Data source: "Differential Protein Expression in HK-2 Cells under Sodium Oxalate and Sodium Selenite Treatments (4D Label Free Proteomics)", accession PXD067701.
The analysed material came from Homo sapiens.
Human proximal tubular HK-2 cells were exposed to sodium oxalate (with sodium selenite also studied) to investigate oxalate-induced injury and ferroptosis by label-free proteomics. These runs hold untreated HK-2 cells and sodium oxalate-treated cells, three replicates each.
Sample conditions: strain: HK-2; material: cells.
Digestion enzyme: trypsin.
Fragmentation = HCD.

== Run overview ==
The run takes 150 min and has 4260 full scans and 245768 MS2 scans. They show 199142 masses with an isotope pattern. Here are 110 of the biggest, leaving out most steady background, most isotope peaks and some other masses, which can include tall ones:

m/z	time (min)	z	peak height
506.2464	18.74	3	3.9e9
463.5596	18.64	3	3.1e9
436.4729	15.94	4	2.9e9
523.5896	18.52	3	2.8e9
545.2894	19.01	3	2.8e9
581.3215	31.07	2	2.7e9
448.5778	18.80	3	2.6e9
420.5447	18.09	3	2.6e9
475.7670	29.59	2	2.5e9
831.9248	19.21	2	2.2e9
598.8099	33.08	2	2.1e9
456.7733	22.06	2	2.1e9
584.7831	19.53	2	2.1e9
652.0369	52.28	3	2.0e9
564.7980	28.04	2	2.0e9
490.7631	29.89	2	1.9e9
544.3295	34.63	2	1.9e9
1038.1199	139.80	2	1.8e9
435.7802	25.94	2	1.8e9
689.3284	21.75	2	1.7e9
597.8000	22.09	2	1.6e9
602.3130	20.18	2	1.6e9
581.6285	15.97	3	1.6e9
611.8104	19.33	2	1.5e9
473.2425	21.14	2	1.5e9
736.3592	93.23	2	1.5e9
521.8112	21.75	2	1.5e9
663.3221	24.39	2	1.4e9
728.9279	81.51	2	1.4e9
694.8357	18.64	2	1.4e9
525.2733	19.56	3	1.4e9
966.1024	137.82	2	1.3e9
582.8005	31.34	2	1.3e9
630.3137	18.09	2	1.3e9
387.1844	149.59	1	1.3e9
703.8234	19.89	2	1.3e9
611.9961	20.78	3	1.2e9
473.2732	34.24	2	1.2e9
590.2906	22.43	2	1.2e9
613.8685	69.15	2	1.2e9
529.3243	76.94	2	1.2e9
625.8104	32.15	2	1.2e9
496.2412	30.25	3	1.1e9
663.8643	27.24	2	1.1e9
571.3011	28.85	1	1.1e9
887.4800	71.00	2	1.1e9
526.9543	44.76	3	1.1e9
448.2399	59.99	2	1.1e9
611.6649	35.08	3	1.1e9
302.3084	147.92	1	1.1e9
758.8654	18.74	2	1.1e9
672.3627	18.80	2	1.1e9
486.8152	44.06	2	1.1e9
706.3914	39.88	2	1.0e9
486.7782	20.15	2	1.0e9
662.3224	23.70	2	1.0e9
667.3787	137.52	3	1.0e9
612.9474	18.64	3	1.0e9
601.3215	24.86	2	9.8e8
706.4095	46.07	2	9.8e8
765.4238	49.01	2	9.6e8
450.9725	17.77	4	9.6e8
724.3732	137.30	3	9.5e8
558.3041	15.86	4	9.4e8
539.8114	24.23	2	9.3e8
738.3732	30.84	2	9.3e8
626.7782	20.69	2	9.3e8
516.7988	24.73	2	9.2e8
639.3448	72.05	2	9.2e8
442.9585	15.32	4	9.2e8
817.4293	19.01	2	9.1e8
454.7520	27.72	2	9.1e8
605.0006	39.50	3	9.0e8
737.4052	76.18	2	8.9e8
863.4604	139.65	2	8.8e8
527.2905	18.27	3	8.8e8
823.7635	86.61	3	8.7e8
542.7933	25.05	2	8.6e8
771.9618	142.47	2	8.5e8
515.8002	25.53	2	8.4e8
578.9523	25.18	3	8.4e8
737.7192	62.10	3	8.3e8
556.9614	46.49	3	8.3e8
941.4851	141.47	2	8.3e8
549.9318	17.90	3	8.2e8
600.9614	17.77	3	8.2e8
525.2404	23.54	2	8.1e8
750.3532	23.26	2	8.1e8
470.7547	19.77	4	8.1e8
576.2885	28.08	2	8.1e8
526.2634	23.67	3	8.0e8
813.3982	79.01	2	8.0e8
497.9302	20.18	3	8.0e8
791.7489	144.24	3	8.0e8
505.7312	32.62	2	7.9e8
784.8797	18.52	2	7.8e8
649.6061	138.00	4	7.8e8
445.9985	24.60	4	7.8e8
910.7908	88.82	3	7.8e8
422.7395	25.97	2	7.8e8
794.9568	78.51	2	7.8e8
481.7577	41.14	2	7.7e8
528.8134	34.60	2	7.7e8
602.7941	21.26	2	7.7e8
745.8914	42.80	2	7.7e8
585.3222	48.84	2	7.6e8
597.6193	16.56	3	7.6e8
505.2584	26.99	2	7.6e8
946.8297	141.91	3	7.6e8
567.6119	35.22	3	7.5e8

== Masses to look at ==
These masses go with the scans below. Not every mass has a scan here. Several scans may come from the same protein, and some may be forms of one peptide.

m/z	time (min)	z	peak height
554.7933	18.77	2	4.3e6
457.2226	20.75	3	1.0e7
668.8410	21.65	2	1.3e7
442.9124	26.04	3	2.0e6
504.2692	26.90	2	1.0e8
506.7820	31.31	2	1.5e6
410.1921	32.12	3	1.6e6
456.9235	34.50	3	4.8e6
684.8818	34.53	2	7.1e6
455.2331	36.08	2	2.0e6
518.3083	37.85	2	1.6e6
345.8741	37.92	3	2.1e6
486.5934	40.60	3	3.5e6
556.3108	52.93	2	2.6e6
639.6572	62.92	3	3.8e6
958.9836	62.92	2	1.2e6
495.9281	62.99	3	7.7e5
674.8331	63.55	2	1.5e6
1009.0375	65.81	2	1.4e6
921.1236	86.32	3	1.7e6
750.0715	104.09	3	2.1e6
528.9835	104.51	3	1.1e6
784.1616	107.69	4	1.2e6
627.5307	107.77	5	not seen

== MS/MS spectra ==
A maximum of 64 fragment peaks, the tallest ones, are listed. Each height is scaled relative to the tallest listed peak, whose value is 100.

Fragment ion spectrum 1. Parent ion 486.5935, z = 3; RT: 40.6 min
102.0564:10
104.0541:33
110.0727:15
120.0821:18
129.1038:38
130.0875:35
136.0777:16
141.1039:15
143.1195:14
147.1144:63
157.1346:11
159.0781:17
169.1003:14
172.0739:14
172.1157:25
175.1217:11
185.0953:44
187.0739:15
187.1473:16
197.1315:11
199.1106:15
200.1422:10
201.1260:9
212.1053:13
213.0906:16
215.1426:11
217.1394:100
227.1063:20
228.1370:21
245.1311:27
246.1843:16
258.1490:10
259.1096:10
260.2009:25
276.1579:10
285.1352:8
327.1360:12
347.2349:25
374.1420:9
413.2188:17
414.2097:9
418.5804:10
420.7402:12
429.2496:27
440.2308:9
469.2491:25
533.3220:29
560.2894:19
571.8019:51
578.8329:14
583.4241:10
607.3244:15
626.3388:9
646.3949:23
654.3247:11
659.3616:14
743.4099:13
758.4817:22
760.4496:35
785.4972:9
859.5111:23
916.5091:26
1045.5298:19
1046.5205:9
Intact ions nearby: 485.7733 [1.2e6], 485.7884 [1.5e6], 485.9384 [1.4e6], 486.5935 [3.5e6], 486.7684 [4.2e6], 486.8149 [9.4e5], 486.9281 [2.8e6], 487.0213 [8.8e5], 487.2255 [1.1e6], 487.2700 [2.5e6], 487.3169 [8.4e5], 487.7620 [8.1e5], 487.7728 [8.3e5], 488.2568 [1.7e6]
Rank 1: MIAPEGSLVFHEK [0.99]
Protein: Phosphatidylinositol transfer protein beta isoform (PITPNB, P48739)
Fragment matches: 102.0564 = immonium E; 104.0541 = immonium M; 110.0727 = immonium H; 120.0821 = immonium F; 129.1038 = y1-H2O; 130.0875 = y1-NH3; 147.1144 = y1; 217.1394 = a2; 245.1311 = b2; 258.1490 = y2-H2O; 276.1579 = y2; 413.2188 = b4; 560.2894 = y4; 571.8019 = y10 2+; 607.3244 = y11 2+; 659.3616 = y5; 916.5091 = y8; 1045.5298 = b10

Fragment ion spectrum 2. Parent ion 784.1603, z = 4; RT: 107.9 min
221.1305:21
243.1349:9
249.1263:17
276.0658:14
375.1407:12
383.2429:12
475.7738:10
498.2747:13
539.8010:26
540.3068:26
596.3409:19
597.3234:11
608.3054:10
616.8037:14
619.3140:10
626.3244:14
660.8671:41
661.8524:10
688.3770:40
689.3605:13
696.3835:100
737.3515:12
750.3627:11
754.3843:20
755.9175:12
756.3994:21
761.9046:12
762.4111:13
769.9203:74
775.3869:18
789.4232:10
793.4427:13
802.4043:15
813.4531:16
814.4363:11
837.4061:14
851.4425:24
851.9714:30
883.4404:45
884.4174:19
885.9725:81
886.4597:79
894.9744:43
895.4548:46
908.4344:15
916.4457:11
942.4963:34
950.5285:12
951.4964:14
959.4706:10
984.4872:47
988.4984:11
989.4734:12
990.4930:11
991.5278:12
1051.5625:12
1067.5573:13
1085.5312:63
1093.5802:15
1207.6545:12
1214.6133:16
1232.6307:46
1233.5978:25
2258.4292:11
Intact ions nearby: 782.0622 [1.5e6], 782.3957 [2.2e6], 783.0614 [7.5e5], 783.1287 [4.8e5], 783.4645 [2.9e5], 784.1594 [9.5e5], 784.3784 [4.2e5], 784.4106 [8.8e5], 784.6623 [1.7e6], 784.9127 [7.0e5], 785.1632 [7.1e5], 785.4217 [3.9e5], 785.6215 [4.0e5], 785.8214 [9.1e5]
Rank 1: RPVPISYHQLEAFYSIFTTEQQDHVK [0.99]
Protein: Receptor-type tyrosine-protein phosphatase gamma (PTPRG, P23470)
Fragment matches: 221.1305 = int(FT-CO); 243.1349 = int(LE); 249.1263 = int(FT); 383.2429 = y3; 475.7738 = b8 2+; 498.2747 = y4; 539.8010 = b9 2+; 540.3068 = b9 2+ 13C; 596.3409 = b10 2+; 608.3054 = y5-H2O; 616.8037 = y10 2+; 626.3244 = y5; 660.8671 = b11 2+; 696.3835 = b12 2+; 737.3515 = y6-NH3; 754.3843 = y6; 769.9203 = b13 2+; 813.4531 = b7; 851.4425 = b14 2+; 883.4404 = y7; 885.9725 = b15-H2O 2+; 886.4597 = b15-NH3 2+; 894.9744 = b15 2+; 895.4548 = y22 3+; 942.4963 = b16-H2O 2+; 950.5285 = b8; 951.4964 = b16 2+; 984.4872 = y8; 1085.5312 = y9; 1214.6133 = y10-H2O; 1233.5978 = y20-H2O 2+

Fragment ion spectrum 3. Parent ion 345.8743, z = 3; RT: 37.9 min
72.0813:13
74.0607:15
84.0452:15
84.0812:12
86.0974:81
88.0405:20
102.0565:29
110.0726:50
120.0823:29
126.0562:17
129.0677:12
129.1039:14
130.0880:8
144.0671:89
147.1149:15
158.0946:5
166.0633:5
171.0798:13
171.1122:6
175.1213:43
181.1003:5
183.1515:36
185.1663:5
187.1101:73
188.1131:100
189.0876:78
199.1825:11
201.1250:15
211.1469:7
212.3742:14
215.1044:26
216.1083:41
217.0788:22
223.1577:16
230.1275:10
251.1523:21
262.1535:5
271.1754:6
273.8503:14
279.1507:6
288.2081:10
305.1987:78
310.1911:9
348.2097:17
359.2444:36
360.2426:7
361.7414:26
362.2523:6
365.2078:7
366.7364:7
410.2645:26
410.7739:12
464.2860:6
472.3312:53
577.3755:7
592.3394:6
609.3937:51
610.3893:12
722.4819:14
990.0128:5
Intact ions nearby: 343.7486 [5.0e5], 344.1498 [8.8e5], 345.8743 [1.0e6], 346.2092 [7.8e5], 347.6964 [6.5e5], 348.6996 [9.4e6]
Rank 1: DTPLHIAIR [0.99]
Protein: Kinase D-interacting substrate of 220 kDa (KIDINS220, Q9ULH0)
Fragment matches: 74.0607 = immonium T; 86.0974 = immonium L/I; 88.0405 = a1; 110.0726 = immonium H; 158.0946 = y1-NH3; 175.1213 = y1; 183.1515 = int(PL-CO); 189.0876 = a2; 211.1469 = int(PL); 223.1577 = int(LH-CO); 251.1523 = int(LH); 271.1754 = y2-NH3; 273.8503 = y7 3+; 288.2081 = y2; 305.1987 = y5 2+; 348.2097 = int(PLH); 359.2444 = y3; 361.7414 = y6 2+; 410.2645 = y7 2+; 472.3312 = y4; 609.3937 = y5; 722.4819 = y6

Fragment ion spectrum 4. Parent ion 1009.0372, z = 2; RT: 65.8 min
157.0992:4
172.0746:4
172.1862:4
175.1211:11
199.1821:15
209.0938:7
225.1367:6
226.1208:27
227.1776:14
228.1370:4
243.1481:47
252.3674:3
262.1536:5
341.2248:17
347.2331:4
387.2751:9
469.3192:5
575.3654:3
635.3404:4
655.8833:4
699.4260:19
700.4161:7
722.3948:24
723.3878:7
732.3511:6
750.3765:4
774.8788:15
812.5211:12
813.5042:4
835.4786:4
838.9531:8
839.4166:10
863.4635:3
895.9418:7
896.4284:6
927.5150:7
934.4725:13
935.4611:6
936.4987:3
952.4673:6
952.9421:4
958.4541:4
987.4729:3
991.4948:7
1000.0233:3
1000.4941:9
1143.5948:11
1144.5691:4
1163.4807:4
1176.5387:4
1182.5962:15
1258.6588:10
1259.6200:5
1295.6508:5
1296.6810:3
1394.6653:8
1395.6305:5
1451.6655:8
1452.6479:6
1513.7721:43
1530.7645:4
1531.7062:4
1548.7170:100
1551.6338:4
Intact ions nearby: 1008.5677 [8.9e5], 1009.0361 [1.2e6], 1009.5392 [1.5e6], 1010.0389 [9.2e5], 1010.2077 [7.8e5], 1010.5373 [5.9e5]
Rank 1: LINKPGPDTFPDYGDVLR [0.99]
Protein: Death domain-associated protein 6 (DAXX, Q9UER7)
Fragment matches: 175.1211 = y1; 199.1821 = a2; 227.1776 = b2; 228.1370 = int(IN); 243.1481 = int(NK); 341.2248 = b3; 387.2751 = y3; 469.3192 = b4; 722.3948 = y6; 774.8788 = y14 2+; 835.4786 = b8; 895.9418 = y16 2+; 934.4725 = y8; 936.4987 = b9; 952.4673 = y17 2+; 1000.0233 = precursor-H2O 2+; 1000.4941 = precursor-NH3 2+; 1182.5962 = y10; 1295.6508 = b12; 1394.6653 = y12; 1451.6655 = y13; 1530.7645 = y14-H2O; 1531.7062 = y14-NH3; 1548.7170 = y14

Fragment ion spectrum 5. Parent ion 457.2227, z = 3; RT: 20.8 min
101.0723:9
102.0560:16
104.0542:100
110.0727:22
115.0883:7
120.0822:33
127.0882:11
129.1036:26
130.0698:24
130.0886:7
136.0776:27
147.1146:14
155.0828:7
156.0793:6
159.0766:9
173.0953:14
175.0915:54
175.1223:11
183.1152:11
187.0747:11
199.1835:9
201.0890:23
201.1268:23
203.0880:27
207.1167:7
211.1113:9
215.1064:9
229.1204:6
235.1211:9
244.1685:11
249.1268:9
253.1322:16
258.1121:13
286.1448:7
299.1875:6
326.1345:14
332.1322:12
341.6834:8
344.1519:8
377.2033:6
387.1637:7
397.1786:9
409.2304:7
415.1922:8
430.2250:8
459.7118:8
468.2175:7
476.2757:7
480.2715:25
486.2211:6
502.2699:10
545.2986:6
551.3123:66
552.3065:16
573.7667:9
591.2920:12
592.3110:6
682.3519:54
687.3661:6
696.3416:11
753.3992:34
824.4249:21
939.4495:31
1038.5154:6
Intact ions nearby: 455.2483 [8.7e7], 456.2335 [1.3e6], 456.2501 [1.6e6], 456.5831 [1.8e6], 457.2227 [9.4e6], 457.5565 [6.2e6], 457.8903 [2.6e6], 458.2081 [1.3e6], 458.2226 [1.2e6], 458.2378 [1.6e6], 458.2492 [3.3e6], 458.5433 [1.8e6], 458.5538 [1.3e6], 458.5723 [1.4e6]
Rank 1: not identified

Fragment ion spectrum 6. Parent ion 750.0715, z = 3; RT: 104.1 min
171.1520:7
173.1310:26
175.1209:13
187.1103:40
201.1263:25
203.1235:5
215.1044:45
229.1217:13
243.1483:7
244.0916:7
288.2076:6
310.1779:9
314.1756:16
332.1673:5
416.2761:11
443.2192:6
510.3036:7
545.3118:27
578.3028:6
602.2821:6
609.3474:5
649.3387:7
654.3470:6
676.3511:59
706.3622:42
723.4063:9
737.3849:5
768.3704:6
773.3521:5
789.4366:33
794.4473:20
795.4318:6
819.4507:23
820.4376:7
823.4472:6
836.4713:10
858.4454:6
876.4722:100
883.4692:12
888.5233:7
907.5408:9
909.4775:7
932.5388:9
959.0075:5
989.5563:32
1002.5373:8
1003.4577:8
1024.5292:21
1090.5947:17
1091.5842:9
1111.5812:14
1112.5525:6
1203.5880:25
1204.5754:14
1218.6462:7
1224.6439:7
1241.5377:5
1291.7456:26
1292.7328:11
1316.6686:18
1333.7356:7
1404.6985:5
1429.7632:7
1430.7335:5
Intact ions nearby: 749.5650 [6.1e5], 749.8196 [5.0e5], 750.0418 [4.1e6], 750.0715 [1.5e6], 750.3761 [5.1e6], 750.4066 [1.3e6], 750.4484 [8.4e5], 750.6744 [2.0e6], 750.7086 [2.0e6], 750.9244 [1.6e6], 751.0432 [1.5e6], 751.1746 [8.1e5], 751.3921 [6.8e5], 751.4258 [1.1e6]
Rank 1: TVMVGDRLDTDILLGATC[Carbamidomethyl]GLK [0.99]
Protein: Glycerol-3-phosphate phosphatase (PGP, A6NDG6)
Fragment matches: 173.1310 = a2; 201.1263 = b2; 332.1673 = b3; 578.3028 = y5; 602.2821 = b11 2+; 649.3387 = y6; 706.3622 = y7; 819.4507 = y8; 823.4472 = y15 2+; 909.4775 = y17 2+; 932.5388 = y9; 959.0075 = y18 2+; 1024.5292 = y19 2+; 1203.5880 = b11; 1316.6686 = b12; 1429.7632 = b13
Probably mixed in: DVVENGETADQTLSLMEQLR [z=3] - 175.1209 = y1; 215.1044 = b2; 288.2076 = y2; 314.1756 = b3; 443.2192 = b4; 545.3118 = y4; 676.3511 = y5; 789.4366 = y6; 876.4722 = y7; 989.5563 = y8

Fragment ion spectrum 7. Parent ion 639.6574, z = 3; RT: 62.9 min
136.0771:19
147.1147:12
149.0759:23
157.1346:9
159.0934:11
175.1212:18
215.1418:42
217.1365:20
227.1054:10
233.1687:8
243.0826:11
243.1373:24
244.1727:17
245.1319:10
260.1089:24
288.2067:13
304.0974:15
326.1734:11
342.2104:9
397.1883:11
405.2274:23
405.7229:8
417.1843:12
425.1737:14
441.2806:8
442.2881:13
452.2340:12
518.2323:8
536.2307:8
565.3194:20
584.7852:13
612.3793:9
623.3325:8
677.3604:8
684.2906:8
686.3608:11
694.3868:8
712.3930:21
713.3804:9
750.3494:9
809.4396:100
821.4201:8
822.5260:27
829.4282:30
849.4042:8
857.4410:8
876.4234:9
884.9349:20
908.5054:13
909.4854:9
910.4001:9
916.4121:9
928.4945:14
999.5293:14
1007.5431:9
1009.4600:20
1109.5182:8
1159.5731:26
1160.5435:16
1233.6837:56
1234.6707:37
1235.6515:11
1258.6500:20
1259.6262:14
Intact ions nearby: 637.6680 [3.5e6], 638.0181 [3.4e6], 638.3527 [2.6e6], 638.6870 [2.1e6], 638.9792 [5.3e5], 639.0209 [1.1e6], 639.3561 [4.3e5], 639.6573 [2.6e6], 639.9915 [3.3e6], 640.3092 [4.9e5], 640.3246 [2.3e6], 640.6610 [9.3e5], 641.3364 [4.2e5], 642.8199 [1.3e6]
Rank 1: MQTADHPEVVPFLYNR [0.90]
Protein: Death domain-associated protein 6 (DAXX, Q9UER7)
Fragment matches: 136.0771 = immonium Y; 175.1212 = y1; 243.0826 = b2-NH3; 260.1089 = b2; 326.1734 = int(PEV); 405.2274 = y6 2+; 452.2340 = y3; 565.3194 = y4; 677.3604 = y11-NH3 2+; 684.2906 = b6; 712.3930 = y5; 809.4396 = y6; 829.4282 = y14 2+; 884.9349 = y15-NH3 2+; 908.5054 = y7; 910.4001 = b8; 1009.4600 = b9; 1233.6837 = y10

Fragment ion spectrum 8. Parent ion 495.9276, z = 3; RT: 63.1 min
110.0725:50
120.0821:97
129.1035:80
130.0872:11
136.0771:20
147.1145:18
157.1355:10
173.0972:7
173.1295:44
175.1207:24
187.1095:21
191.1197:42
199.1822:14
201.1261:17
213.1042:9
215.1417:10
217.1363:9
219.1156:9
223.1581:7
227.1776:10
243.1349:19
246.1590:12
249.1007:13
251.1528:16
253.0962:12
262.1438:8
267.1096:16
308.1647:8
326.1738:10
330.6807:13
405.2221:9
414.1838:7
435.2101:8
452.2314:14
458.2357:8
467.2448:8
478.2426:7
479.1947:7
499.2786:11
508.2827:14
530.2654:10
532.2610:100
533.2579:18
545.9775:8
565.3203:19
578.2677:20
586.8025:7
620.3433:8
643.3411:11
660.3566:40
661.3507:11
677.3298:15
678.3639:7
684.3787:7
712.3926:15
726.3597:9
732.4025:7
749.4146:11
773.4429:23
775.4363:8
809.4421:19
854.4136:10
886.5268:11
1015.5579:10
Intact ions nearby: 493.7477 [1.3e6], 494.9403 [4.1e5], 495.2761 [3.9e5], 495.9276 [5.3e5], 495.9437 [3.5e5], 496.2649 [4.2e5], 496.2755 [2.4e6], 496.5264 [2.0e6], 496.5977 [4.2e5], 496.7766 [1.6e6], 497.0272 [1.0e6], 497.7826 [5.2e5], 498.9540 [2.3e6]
Relative to scan 7, the neutral mass is about 431.19 Da lighter. Recurring here: that scan's y1, y3, y4, y5, y6 and y6 2+. Moved by the same mass: that scan's b6 to 253.0962 (b2 here), b9 to 578.2677 (b5 here).
Rank 1: DHPEVVPFLYNR [0.99]
Protein: Death domain-associated protein 6 (DAXX, Q9UER7)
Fragment matches: 110.0725 = immonium H; 120.0821 = immonium F; 136.0771 = immonium Y; 175.1207 = y1; 253.0962 = b2; 308.1647 = int(PEV-H2O); 326.1738 = int(PEV); 405.2221 = y6 2+; 435.2101 = y3-NH3; 452.2314 = y3; 479.1947 = b4; 565.3203 = y4; 578.2677 = b5; 677.3298 = b6; 712.3926 = y5; 809.4421 = y6

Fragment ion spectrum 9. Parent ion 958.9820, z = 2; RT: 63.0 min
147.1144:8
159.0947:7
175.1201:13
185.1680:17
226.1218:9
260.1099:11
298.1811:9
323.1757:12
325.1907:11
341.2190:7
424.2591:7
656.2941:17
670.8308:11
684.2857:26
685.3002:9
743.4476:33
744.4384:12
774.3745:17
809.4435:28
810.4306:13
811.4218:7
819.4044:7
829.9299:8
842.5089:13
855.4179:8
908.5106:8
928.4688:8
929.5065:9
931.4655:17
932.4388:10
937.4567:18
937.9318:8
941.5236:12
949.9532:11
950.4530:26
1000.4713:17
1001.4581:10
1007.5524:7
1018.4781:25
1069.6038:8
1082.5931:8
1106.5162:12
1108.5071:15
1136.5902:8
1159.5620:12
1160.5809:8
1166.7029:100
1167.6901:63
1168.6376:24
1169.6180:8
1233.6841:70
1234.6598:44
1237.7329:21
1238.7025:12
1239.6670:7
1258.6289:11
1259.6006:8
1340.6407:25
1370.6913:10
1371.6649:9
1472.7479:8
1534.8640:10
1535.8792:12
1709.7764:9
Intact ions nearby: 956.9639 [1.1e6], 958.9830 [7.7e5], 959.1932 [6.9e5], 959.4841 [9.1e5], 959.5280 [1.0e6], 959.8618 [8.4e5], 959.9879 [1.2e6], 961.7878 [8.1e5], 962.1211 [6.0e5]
Same neutral mass as scan 7, in a different charge state and at about the same time. Recurring here: scan 7's b2, b6, y1, y6, y7 and y10.
Rank 1: MQTADHPEVVPFLYNR [0.90]
Protein: Death domain-associated protein 6 (DAXX, Q9UER7)
Fragment matches: 175.1201 = y1; 260.1099 = b2; 656.2941 = a6; 684.2857 = b6; 809.4435 = y6; 908.5106 = y7; 949.9532 = precursor-H2O 2+; 950.4530 = precursor-NH3 2+; 1007.5524 = y8; 1108.5071 = b10; 1233.6841 = y10

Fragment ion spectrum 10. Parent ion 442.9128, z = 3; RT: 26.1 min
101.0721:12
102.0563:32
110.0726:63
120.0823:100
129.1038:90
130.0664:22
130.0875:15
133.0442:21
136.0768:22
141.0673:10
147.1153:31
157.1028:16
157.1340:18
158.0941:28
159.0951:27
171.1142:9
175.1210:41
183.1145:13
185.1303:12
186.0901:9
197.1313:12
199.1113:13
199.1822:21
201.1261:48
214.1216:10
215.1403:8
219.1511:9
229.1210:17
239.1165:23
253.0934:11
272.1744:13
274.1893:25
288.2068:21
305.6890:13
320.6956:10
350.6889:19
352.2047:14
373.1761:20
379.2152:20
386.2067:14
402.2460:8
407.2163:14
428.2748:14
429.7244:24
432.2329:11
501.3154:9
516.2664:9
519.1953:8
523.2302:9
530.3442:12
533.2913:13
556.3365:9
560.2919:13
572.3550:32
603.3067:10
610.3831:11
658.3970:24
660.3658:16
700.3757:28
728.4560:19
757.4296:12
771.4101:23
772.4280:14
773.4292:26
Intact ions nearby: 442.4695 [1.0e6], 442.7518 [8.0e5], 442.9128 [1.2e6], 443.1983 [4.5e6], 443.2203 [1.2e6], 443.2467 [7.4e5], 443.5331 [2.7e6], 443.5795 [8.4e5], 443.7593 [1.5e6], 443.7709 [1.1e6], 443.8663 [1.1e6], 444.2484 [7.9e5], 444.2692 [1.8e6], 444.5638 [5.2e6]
Rank 1: IAPEGSLVFHEK [0.30]; none of these [0.70]
Protein: Phosphatidylinositol transfer protein beta isoform (PITPNB, P48739), if the peptide is right
Fragment matches: 102.0563 = immonium E; 110.0726 = immonium H; 120.0823 = immonium F; 129.1038 = y1-H2O; 130.0664 = y2-NH3 2+; 130.0875 = y1-NH3; 147.1153 = y1; 157.1340 = a2; 185.1303 = b2; 560.2919 = y4; 772.4280 = y6

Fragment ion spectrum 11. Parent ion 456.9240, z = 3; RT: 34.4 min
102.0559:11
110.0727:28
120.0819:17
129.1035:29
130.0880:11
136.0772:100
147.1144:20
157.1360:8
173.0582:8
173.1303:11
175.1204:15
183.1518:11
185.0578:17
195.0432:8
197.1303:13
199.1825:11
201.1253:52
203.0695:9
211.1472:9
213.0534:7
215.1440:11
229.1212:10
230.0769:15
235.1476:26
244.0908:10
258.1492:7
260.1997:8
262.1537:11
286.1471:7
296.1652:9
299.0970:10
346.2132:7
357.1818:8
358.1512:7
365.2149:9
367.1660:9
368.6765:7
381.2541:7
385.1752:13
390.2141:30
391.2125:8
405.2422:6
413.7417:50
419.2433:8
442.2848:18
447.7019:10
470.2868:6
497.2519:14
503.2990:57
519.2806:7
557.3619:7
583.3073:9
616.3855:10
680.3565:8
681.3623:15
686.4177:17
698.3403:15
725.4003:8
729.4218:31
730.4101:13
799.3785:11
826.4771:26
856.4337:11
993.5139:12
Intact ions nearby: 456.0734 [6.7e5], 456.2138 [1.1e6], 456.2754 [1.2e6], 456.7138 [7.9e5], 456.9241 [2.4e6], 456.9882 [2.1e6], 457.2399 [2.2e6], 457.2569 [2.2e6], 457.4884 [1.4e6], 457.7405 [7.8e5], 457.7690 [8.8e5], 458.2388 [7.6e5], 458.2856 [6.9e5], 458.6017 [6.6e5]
Rank 1: DNSILPPLDKEK [0.99]
Protein: Tight junction protein 1 (TJP1, Q07157)
Fragment matches: 102.0559 = immonium E; 129.1035 = y1-H2O; 130.0880 = y1-NH3; 147.1144 = y1; 213.0534 = b2-NH3; 230.0769 = b2; 258.1492 = y2-H2O; 365.2149 = y6 2+; 413.7417 = y7 2+; 470.2868 = y8 2+; 519.2806 = y4; 729.4218 = y6; 826.4771 = y7

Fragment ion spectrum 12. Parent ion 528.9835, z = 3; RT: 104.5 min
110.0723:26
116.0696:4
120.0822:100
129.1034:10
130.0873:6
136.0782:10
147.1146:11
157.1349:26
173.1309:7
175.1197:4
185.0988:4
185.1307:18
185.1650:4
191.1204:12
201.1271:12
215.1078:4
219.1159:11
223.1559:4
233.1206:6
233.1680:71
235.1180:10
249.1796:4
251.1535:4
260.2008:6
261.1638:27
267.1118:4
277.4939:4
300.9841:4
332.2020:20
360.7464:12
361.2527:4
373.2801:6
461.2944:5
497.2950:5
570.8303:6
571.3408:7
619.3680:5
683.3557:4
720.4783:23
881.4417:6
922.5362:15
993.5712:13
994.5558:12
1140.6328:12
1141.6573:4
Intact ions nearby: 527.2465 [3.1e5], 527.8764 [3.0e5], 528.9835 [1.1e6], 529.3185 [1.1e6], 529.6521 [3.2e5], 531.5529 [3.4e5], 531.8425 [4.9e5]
Rank 1: FIAIFASDPHIIIK [0.99]
Protein: Kinase D-interacting substrate of 220 kDa (KIDINS220, Q9ULH0)
Fragment matches: 110.0723 = immonium H; 120.0822 = immonium F; 129.1034 = y1-H2O; 130.0873 = y1-NH3; 147.1146 = y1; 157.1349 = int(IA-CO); 185.1307 = int(IA); 191.1204 = int(FA-CO); 219.1159 = int(FA); 223.1559 = int(HI-CO); 233.1680 = a2; 251.1535 = int(HI); 260.2008 = y2; 261.1638 = b2; 332.2020 = b3; 360.7464 = y6 2+; 373.2801 = y3; 461.2944 = int(PHII); 497.2950 = y9 2+; 570.8303 = y10 2+; 720.4783 = y6; 922.5362 = y8; 993.5712 = y9; 1140.6328 = y10

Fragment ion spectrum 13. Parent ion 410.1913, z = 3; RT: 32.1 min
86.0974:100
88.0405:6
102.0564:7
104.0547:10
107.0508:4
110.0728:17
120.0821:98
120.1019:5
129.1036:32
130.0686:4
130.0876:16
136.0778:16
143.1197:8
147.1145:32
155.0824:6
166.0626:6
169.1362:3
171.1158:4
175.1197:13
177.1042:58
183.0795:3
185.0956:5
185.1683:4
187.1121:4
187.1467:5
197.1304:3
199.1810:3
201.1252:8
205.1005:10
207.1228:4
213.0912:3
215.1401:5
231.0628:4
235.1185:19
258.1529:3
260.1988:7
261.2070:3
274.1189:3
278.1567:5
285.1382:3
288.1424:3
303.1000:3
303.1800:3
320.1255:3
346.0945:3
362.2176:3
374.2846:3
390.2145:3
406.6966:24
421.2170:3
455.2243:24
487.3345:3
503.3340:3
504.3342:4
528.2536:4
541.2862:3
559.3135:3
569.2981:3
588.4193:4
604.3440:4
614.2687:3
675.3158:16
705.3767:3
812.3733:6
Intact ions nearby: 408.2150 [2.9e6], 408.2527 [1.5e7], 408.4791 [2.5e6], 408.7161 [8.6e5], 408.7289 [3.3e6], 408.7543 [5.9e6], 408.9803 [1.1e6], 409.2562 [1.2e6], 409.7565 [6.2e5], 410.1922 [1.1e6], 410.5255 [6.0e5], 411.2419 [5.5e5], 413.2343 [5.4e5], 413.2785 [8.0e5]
Rank 1: GFDPHFSYMK [0.99]
Protein: Glycerol-3-phosphate phosphatase (PGP, A6NDG6)
Fragment matches: 88.0405 = immonium D; 104.0547 = immonium M; 110.0728 = immonium H; 120.0821 = immonium F; 129.1036 = y1-H2O; 130.0876 = y1-NH3; 136.0778 = immonium Y; 147.1145 = y1; 177.1042 = a2; 185.0956 = int(DP-CO); 205.1005 = b2; 213.0912 = int(DP); 278.1567 = y2; 285.1382 = int(HF); 320.1255 = b3; 406.6966 = y6 2+; 455.2243 = y7 2+; 528.2536 = y4; 675.3158 = y5; 812.3733 = y6

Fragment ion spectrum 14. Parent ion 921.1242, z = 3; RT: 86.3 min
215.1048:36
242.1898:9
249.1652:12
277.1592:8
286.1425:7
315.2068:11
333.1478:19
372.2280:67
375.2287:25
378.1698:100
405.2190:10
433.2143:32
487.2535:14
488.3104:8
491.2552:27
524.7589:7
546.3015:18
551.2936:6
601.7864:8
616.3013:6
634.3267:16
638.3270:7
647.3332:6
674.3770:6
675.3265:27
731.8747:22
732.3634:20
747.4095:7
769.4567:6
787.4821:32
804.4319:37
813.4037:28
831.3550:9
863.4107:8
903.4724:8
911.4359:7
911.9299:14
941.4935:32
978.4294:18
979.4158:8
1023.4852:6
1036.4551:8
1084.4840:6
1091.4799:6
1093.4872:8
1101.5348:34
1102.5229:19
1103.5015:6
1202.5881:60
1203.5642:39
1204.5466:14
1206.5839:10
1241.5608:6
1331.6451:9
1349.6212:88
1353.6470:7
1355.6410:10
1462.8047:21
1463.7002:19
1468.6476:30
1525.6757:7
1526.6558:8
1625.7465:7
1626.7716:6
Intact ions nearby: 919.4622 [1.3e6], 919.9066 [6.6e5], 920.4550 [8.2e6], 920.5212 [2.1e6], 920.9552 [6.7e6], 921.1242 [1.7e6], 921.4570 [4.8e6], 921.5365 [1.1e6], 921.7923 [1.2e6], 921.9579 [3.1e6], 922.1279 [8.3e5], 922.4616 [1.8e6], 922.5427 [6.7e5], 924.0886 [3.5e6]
Rank 1: NNHHLFTTTINLNSMNDGWYGALK [0.60]; none of these [0.40]
Protein: Tight junction protein 1 (TJP1, Q07157), if the peptide is right
Fragment matches: 524.7589 = b9-H2O 2+; 616.3013 = b5; 638.3270 = b11-H2O 2+; 647.3332 = b11 2+; 1023.4852 = y9; 1241.5608 = y11

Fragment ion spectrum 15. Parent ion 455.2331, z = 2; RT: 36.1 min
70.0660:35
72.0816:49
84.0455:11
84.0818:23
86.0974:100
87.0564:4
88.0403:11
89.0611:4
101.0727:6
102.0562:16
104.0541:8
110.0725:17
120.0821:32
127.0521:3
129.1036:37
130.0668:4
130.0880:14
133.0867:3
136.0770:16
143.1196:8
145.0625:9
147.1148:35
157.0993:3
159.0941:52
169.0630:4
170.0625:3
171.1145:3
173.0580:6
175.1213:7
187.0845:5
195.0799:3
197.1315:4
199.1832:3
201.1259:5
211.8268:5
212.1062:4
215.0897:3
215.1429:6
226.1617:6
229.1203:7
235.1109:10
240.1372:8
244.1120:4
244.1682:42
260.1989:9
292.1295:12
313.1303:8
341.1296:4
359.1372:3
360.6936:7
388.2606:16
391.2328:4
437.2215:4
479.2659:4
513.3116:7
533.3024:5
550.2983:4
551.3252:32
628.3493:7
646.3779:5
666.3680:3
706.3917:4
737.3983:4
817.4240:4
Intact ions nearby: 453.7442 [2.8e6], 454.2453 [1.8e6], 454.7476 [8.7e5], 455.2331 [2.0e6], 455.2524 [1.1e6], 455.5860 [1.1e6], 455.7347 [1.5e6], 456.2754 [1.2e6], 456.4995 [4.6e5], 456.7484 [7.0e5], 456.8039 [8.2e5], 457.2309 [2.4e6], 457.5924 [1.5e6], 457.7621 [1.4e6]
Rank 1: DGWYGALK [0.98]
Protein: Tight junction protein 1 (TJP1, Q07157)
Fragment matches: 84.0818 = immonium K-NH3; 86.0974 = immonium L/I; 88.0403 = a1; 129.1036 = y1-H2O; 130.0880 = y1-NH3; 136.0770 = immonium Y; 145.0625 = a2; 147.1148 = y1; 159.0941 = immonium W; 173.0580 = b2; 244.1120 = int(GW); 260.1989 = y2; 341.1296 = b3-H2O; 359.1372 = b3; 360.6936 = y6-NH3 2+; 388.2606 = y4; 551.3252 = y5; 737.3983 = y6

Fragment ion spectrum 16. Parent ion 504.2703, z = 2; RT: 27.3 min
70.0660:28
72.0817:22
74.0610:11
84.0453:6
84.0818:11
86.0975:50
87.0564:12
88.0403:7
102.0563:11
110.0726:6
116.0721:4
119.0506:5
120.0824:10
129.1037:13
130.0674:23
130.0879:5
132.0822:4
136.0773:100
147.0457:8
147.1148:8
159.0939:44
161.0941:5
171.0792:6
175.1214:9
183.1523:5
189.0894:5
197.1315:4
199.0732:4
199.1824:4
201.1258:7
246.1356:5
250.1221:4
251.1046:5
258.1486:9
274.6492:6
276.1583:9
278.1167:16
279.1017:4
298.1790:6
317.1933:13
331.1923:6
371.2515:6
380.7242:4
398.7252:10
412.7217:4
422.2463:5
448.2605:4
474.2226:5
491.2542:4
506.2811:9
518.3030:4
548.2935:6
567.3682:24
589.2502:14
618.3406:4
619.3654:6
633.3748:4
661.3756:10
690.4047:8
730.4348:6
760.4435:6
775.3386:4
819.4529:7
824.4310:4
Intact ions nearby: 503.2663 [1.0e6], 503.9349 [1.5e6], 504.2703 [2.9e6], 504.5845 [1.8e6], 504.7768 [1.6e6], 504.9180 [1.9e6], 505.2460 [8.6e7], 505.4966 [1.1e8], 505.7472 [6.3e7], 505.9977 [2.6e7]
Rank 1: STEAISIMR [0.80]; none of these [0.20]
Protein: Serine/threonine-protein kinase N2 (PKN2, Q16513), if the peptide is right
Fragment matches: 74.0610 = immonium T; 84.0453 = immonium E-H2O; 86.0975 = immonium L/I; 102.0563 = immonium E; 161.0941 = a2; 171.0792 = b2-H2O; 175.1214 = y1; 189.0894 = b2; 506.2811 = y4; 619.3654 = y5; 690.4047 = y6; 819.4529 = y7

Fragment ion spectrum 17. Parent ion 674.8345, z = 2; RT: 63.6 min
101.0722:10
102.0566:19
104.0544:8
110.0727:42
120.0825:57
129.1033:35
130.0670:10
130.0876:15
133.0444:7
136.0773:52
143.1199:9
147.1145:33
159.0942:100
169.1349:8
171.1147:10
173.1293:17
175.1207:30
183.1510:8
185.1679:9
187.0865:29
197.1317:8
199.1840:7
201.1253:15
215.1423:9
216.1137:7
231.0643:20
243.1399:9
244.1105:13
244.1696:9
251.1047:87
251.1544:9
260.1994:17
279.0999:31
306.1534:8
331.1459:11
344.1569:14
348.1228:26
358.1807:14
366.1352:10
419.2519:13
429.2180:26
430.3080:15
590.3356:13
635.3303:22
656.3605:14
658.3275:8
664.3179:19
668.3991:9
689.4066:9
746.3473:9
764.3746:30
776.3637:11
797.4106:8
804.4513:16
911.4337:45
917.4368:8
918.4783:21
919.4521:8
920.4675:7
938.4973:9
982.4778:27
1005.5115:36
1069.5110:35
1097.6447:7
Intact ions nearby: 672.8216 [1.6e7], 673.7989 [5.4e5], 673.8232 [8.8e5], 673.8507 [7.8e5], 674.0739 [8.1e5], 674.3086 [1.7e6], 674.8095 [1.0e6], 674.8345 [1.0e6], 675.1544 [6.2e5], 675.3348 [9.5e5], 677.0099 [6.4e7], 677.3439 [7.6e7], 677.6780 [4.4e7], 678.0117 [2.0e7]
Rank 1: DDLSNDVC[Carbamidomethyl]AVLK [0.90]
Protein: Serine/threonine-protein kinase N2 (PKN2, Q16513)
Fragment matches: 129.1033 = y1-H2O; 130.0876 = y1-NH3; 133.0444 = immonium C(cam); 147.1145 = y1; 231.0643 = b2; 260.1994 = y2; 430.3080 = y4; 590.3356 = y5; 689.4066 = y6; 918.4783 = y8; 1005.5115 = y9

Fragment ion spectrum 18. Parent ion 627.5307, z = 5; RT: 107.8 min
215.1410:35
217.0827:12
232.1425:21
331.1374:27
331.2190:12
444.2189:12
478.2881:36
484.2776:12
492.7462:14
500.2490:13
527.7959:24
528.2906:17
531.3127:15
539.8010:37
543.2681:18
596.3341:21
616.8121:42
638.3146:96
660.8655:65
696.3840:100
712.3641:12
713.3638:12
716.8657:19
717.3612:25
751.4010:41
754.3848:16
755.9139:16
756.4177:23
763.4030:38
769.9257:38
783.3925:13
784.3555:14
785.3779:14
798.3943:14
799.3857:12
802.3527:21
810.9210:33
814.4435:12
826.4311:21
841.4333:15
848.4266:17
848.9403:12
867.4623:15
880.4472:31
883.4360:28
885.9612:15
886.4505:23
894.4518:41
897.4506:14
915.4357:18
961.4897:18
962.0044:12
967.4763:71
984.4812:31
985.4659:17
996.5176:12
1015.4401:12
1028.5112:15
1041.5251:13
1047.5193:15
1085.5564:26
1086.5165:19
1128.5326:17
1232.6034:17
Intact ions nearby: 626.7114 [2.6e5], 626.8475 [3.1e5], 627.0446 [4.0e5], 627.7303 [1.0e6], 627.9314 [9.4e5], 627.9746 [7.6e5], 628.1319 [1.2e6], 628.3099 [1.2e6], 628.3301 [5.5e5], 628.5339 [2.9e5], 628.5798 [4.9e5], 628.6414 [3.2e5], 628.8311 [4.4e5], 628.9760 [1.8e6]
The same neutral mass as scan 2, in a different charge state and at about the same time. The peaks in common include scan 2's b10 2+, b11 2+, b12 2+, b13 2+, y6, y7, y8 and y10 2+.
Rank 1: RPVPISYHQLEAFYSIFTTEQQDHVK [0.90]
Protein: Receptor-type tyrosine-protein phosphatase gamma (PTPRG, P23470)
Fragment matches: 492.7462 = y8 2+; 539.8010 = b9 2+; 543.2681 = y9 2+; 596.3341 = b10 2+; 616.8121 = y10 2+; 660.8655 = b11 2+; 696.3840 = b12 2+; 716.8657 = y12 2+; 717.3612 = y12 2+ 13C; 754.3848 = y6; 769.9257 = b13 2+; 798.3943 = y13 2+; 883.4360 = y7; 885.9612 = b15-H2O 2+; 886.4505 = b15-NH3 2+; 984.4812 = y8; 996.5176 = b25 3+; 1028.5112 = y17 2+; 1232.6034 = y10

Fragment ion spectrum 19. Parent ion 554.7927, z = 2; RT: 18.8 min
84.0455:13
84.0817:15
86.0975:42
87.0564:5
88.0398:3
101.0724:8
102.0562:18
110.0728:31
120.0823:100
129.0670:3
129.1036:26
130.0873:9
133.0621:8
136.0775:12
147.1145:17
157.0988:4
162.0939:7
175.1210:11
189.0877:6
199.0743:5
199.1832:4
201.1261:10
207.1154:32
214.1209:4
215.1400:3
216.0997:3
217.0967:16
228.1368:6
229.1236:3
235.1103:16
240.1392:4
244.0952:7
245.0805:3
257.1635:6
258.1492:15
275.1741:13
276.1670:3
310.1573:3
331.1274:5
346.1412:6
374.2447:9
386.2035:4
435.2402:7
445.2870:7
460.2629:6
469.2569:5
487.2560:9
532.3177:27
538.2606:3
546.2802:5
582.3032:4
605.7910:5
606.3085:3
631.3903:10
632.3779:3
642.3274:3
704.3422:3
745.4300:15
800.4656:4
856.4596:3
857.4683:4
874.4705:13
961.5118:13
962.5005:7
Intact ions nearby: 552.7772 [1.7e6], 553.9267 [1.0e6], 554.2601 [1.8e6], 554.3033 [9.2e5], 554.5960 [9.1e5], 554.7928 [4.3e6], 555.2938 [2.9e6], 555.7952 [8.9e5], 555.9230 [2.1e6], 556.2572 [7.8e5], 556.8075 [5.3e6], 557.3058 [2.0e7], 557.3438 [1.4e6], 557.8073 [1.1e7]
Rank 1: FSENVSAVQK [0.99]
Protein: Serine/threonine-protein kinase N2 (PKN2, Q16513)
Fragment matches: 84.0455 = immonium E-H2O; 84.0817 = immonium K-NH3; 87.0564 = immonium N; 101.0724 = immonium Q; 102.0562 = immonium E; 120.0823 = immonium F; 129.1036 = y1-H2O; 130.0873 = y1-NH3; 147.1145 = y1; 207.1154 = a2; 214.1209 = int(NV); 216.0997 = int(EN-CO); 217.0967 = b2-H2O; 228.1368 = int(VQ); 235.1103 = b2; 244.0952 = int(EN); 257.1635 = y2-H2O; 258.1492 = y2-NH3; 275.1741 = y2; 331.1274 = int(SEN); 346.1412 = b3-H2O; 374.2447 = y3; 445.2870 = y4; 532.3177 = y5; 546.2802 = precursor-NH3 2+; 631.3903 = y6; 745.4300 = y7; 856.4596 = y8-H2O; 874.4705 = y8; 961.5118 = y9

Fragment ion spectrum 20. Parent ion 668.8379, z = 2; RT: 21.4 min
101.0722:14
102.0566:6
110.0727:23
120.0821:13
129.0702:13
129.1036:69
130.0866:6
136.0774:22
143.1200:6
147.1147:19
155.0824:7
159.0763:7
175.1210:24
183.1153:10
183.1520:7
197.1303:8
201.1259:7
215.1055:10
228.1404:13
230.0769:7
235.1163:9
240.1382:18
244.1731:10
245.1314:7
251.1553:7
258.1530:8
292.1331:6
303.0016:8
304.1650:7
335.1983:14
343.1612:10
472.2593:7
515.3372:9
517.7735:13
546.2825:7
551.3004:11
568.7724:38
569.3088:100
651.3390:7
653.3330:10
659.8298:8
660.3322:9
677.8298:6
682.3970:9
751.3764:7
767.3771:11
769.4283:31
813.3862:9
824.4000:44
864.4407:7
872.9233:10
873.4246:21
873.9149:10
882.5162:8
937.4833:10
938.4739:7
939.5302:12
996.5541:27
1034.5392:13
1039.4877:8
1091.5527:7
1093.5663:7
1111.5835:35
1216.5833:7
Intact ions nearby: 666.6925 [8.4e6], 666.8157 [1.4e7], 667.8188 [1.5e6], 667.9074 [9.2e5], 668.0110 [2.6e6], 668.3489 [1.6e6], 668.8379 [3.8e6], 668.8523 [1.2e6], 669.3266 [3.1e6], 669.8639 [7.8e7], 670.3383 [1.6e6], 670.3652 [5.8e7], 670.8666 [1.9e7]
Rank 1: TGSGPLGNSYVER [0.99]
Protein: Death domain-associated protein 6 (DAXX, Q9UER7)
Fragment matches: 102.0566 = immonium E; 136.0774 = immonium Y; 159.0763 = b2; 175.1210 = y1; 304.1650 = y2; 517.7735 = y9 2+; 546.2825 = y10 2+; 653.3330 = y5; 659.8298 = precursor-H2O 2+; 660.3322 = precursor-H2O 2+ 13C; 767.3771 = y6; 824.4000 = y7; 937.4833 = y8; 1034.5392 = y9; 1091.5527 = y10

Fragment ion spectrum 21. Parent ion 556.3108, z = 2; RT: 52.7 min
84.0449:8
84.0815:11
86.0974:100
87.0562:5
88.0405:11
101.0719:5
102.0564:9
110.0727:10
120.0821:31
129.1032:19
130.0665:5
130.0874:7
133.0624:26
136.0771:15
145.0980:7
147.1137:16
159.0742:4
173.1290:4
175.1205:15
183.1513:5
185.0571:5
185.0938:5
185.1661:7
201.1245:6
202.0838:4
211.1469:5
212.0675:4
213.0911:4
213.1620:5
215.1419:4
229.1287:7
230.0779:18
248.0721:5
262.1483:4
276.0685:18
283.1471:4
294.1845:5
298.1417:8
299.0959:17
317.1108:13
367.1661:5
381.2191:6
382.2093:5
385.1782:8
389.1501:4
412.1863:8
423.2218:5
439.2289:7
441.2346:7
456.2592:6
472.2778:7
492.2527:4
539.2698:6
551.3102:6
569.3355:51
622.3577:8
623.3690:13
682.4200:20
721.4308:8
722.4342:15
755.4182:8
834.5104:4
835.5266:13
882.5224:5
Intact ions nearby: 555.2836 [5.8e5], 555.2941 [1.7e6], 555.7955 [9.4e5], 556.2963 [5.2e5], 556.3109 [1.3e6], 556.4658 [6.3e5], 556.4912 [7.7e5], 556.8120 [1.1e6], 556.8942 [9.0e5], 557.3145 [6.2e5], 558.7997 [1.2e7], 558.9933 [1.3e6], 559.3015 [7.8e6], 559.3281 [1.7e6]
Relative to scan 11, the neutral mass is about 257.14 Da lighter. Recurring here: that scan's b2 and y1. Shifted by that mass: that scan's y6 to 472.2778 (y4 here), y7 to 569.3355 (y5 here).
Rank 1: DNSILPPLDK [0.99]
Protein: Tight junction protein 1 (TJP1, Q07157)
Fragment matches: 84.0815 = immonium K-NH3; 86.0974 = immonium L/I; 87.0562 = immonium N; 88.0405 = a1; 129.1032 = y1-H2O; 130.0874 = y1-NH3; 147.1137 = y1; 173.1290 = int(SI-CO); 183.1513 = int(LP-CO); 201.1245 = int(SI); 202.0838 = a2; 211.1469 = int(LP); 212.0675 = b2-H2O; 230.0779 = b2; 299.0959 = b3-H2O; 317.1108 = b3; 412.1863 = b4-H2O; 472.2778 = y4; 569.3355 = y5; 682.4200 = y6; 882.5224 = y8
Probably mixed in: DC[Carbamidomethyl]LVLQSFK [z=2] - 276.0685 = b2; 294.1845 = y2; 389.1501 = b3; 622.3577 = y5; 721.4308 = y6; 834.5104 = y7

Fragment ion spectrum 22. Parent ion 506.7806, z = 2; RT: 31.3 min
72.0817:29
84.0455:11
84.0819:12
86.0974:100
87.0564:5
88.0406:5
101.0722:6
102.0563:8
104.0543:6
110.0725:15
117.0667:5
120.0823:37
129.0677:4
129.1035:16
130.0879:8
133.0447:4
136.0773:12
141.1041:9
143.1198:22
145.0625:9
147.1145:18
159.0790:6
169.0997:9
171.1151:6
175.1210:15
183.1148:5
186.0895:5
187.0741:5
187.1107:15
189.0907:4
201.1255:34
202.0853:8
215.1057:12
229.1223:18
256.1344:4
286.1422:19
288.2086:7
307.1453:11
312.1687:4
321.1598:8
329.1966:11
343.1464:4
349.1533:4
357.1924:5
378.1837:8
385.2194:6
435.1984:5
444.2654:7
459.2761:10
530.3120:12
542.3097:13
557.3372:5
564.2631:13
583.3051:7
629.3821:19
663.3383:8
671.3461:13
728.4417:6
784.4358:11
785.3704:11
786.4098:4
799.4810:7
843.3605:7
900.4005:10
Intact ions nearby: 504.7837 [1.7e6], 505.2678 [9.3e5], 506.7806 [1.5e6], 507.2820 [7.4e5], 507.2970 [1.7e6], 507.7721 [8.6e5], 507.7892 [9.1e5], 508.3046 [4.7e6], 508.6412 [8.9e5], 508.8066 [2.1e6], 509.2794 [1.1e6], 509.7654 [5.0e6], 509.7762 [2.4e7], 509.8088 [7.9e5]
Rank 1: DILENVPGR [0.75]; none of these [0.25]
Protein: Serine/threonine-protein kinase N2 (PKN2, Q16513), if the peptide is right
Fragment matches: 72.0817 = immonium V; 84.0455 = immonium E-H2O; 86.0974 = immonium L/I; 87.0564 = immonium N; 88.0406 = a1; 102.0563 = immonium E; 175.1210 = y1; 201.1255 = a2; 229.1223 = b2; 312.1687 = y3-NH3; 329.1966 = y3; 542.3097 = y5; 671.3461 = y6; 784.4358 = y7

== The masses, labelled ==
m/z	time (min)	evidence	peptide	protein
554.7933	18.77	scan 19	FSENVSAVQK	PKN2
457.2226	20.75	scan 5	unlabelled	-
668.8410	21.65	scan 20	TGSGPLGNSYVER	DAXX
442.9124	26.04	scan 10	IAPEGSLVFHEK (only a guess)	PITPNB, if the peptide is right
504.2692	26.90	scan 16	STEAISIMR (uncertain)	PKN2, if the peptide is right
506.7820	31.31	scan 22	DILENVPGR (uncertain)	PKN2, if the peptide is right
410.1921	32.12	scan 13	GFDPHFSYMK	PGP
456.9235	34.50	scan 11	DNSILPPLDKEK	TJP1
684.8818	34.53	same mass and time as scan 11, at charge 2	DNSILPPLDKEK	TJP1
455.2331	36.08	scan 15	DGWYGALK	TJP1
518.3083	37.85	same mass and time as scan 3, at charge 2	DTPLHIAIR	KIDINS220
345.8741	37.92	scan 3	DTPLHIAIR	KIDINS220
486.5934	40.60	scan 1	MIAPEGSLVFHEK	PITPNB
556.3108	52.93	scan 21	DNSILPPLDK	TJP1
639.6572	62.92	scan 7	MQTADHPEVVPFLYNR	DAXX
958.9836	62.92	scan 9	MQTADHPEVVPFLYNR	DAXX
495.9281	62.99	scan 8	DHPEVVPFLYNR	DAXX
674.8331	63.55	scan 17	DDLSNDVC[Carbamidomethyl]AVLK	PKN2
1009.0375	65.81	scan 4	LINKPGPDTFPDYGDVLR	DAXX
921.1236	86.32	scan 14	NNHHLFTTTINLNSMNDGWYGALK (uncertain)	TJP1, if the peptide is right
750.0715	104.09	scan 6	TVMVGDRLDTDILLGATC[Carbamidomethyl]GLK	PGP
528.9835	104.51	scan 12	FIAIFASDPHIIIK	KIDINS220
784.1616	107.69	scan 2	RPVPISYHQLEAFYSIFTTEQQDHVK	PTPRG
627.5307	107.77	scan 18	RPVPISYHQLEAFYSIFTTEQQDHVK	PTPRG

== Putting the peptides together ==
- Scans 3 and 12: 2 peptides of Kinase D-interacting substrate of 220 kDa (KIDINS220, Q9ULH0). These scans cover residues 369-377 and 800-813 of its 1771 residues.
- Scans 4, 7, 8, 9 and 20: 4 peptides of Death domain-associated protein 6 (DAXX, Q9UER7). These scans cover residues 76-91, 274-291 and 639-651 of its 740 residues.
- Scans 6 and 13: 2 peptides of Glycerol-3-phosphate phosphatase (PGP, A6NDG6). These scans cover residues 171-180 and 255-275 of its 321 residues.
- Scans 11, 15 and 21: 3 peptides of Tight junction protein 1 (TJP1, Q07157). These scans cover residues 780-787 and 1678-1689 of its 1748 residues. Scan 14 may belong here too.
- Scans 17 and 19: 2 peptides of Serine/threonine-protein kinase N2 (PKN2, Q16513). These scans cover residues 24-33 and 387-398 of its 984 residues. Scans 16 and 22 may belong here too.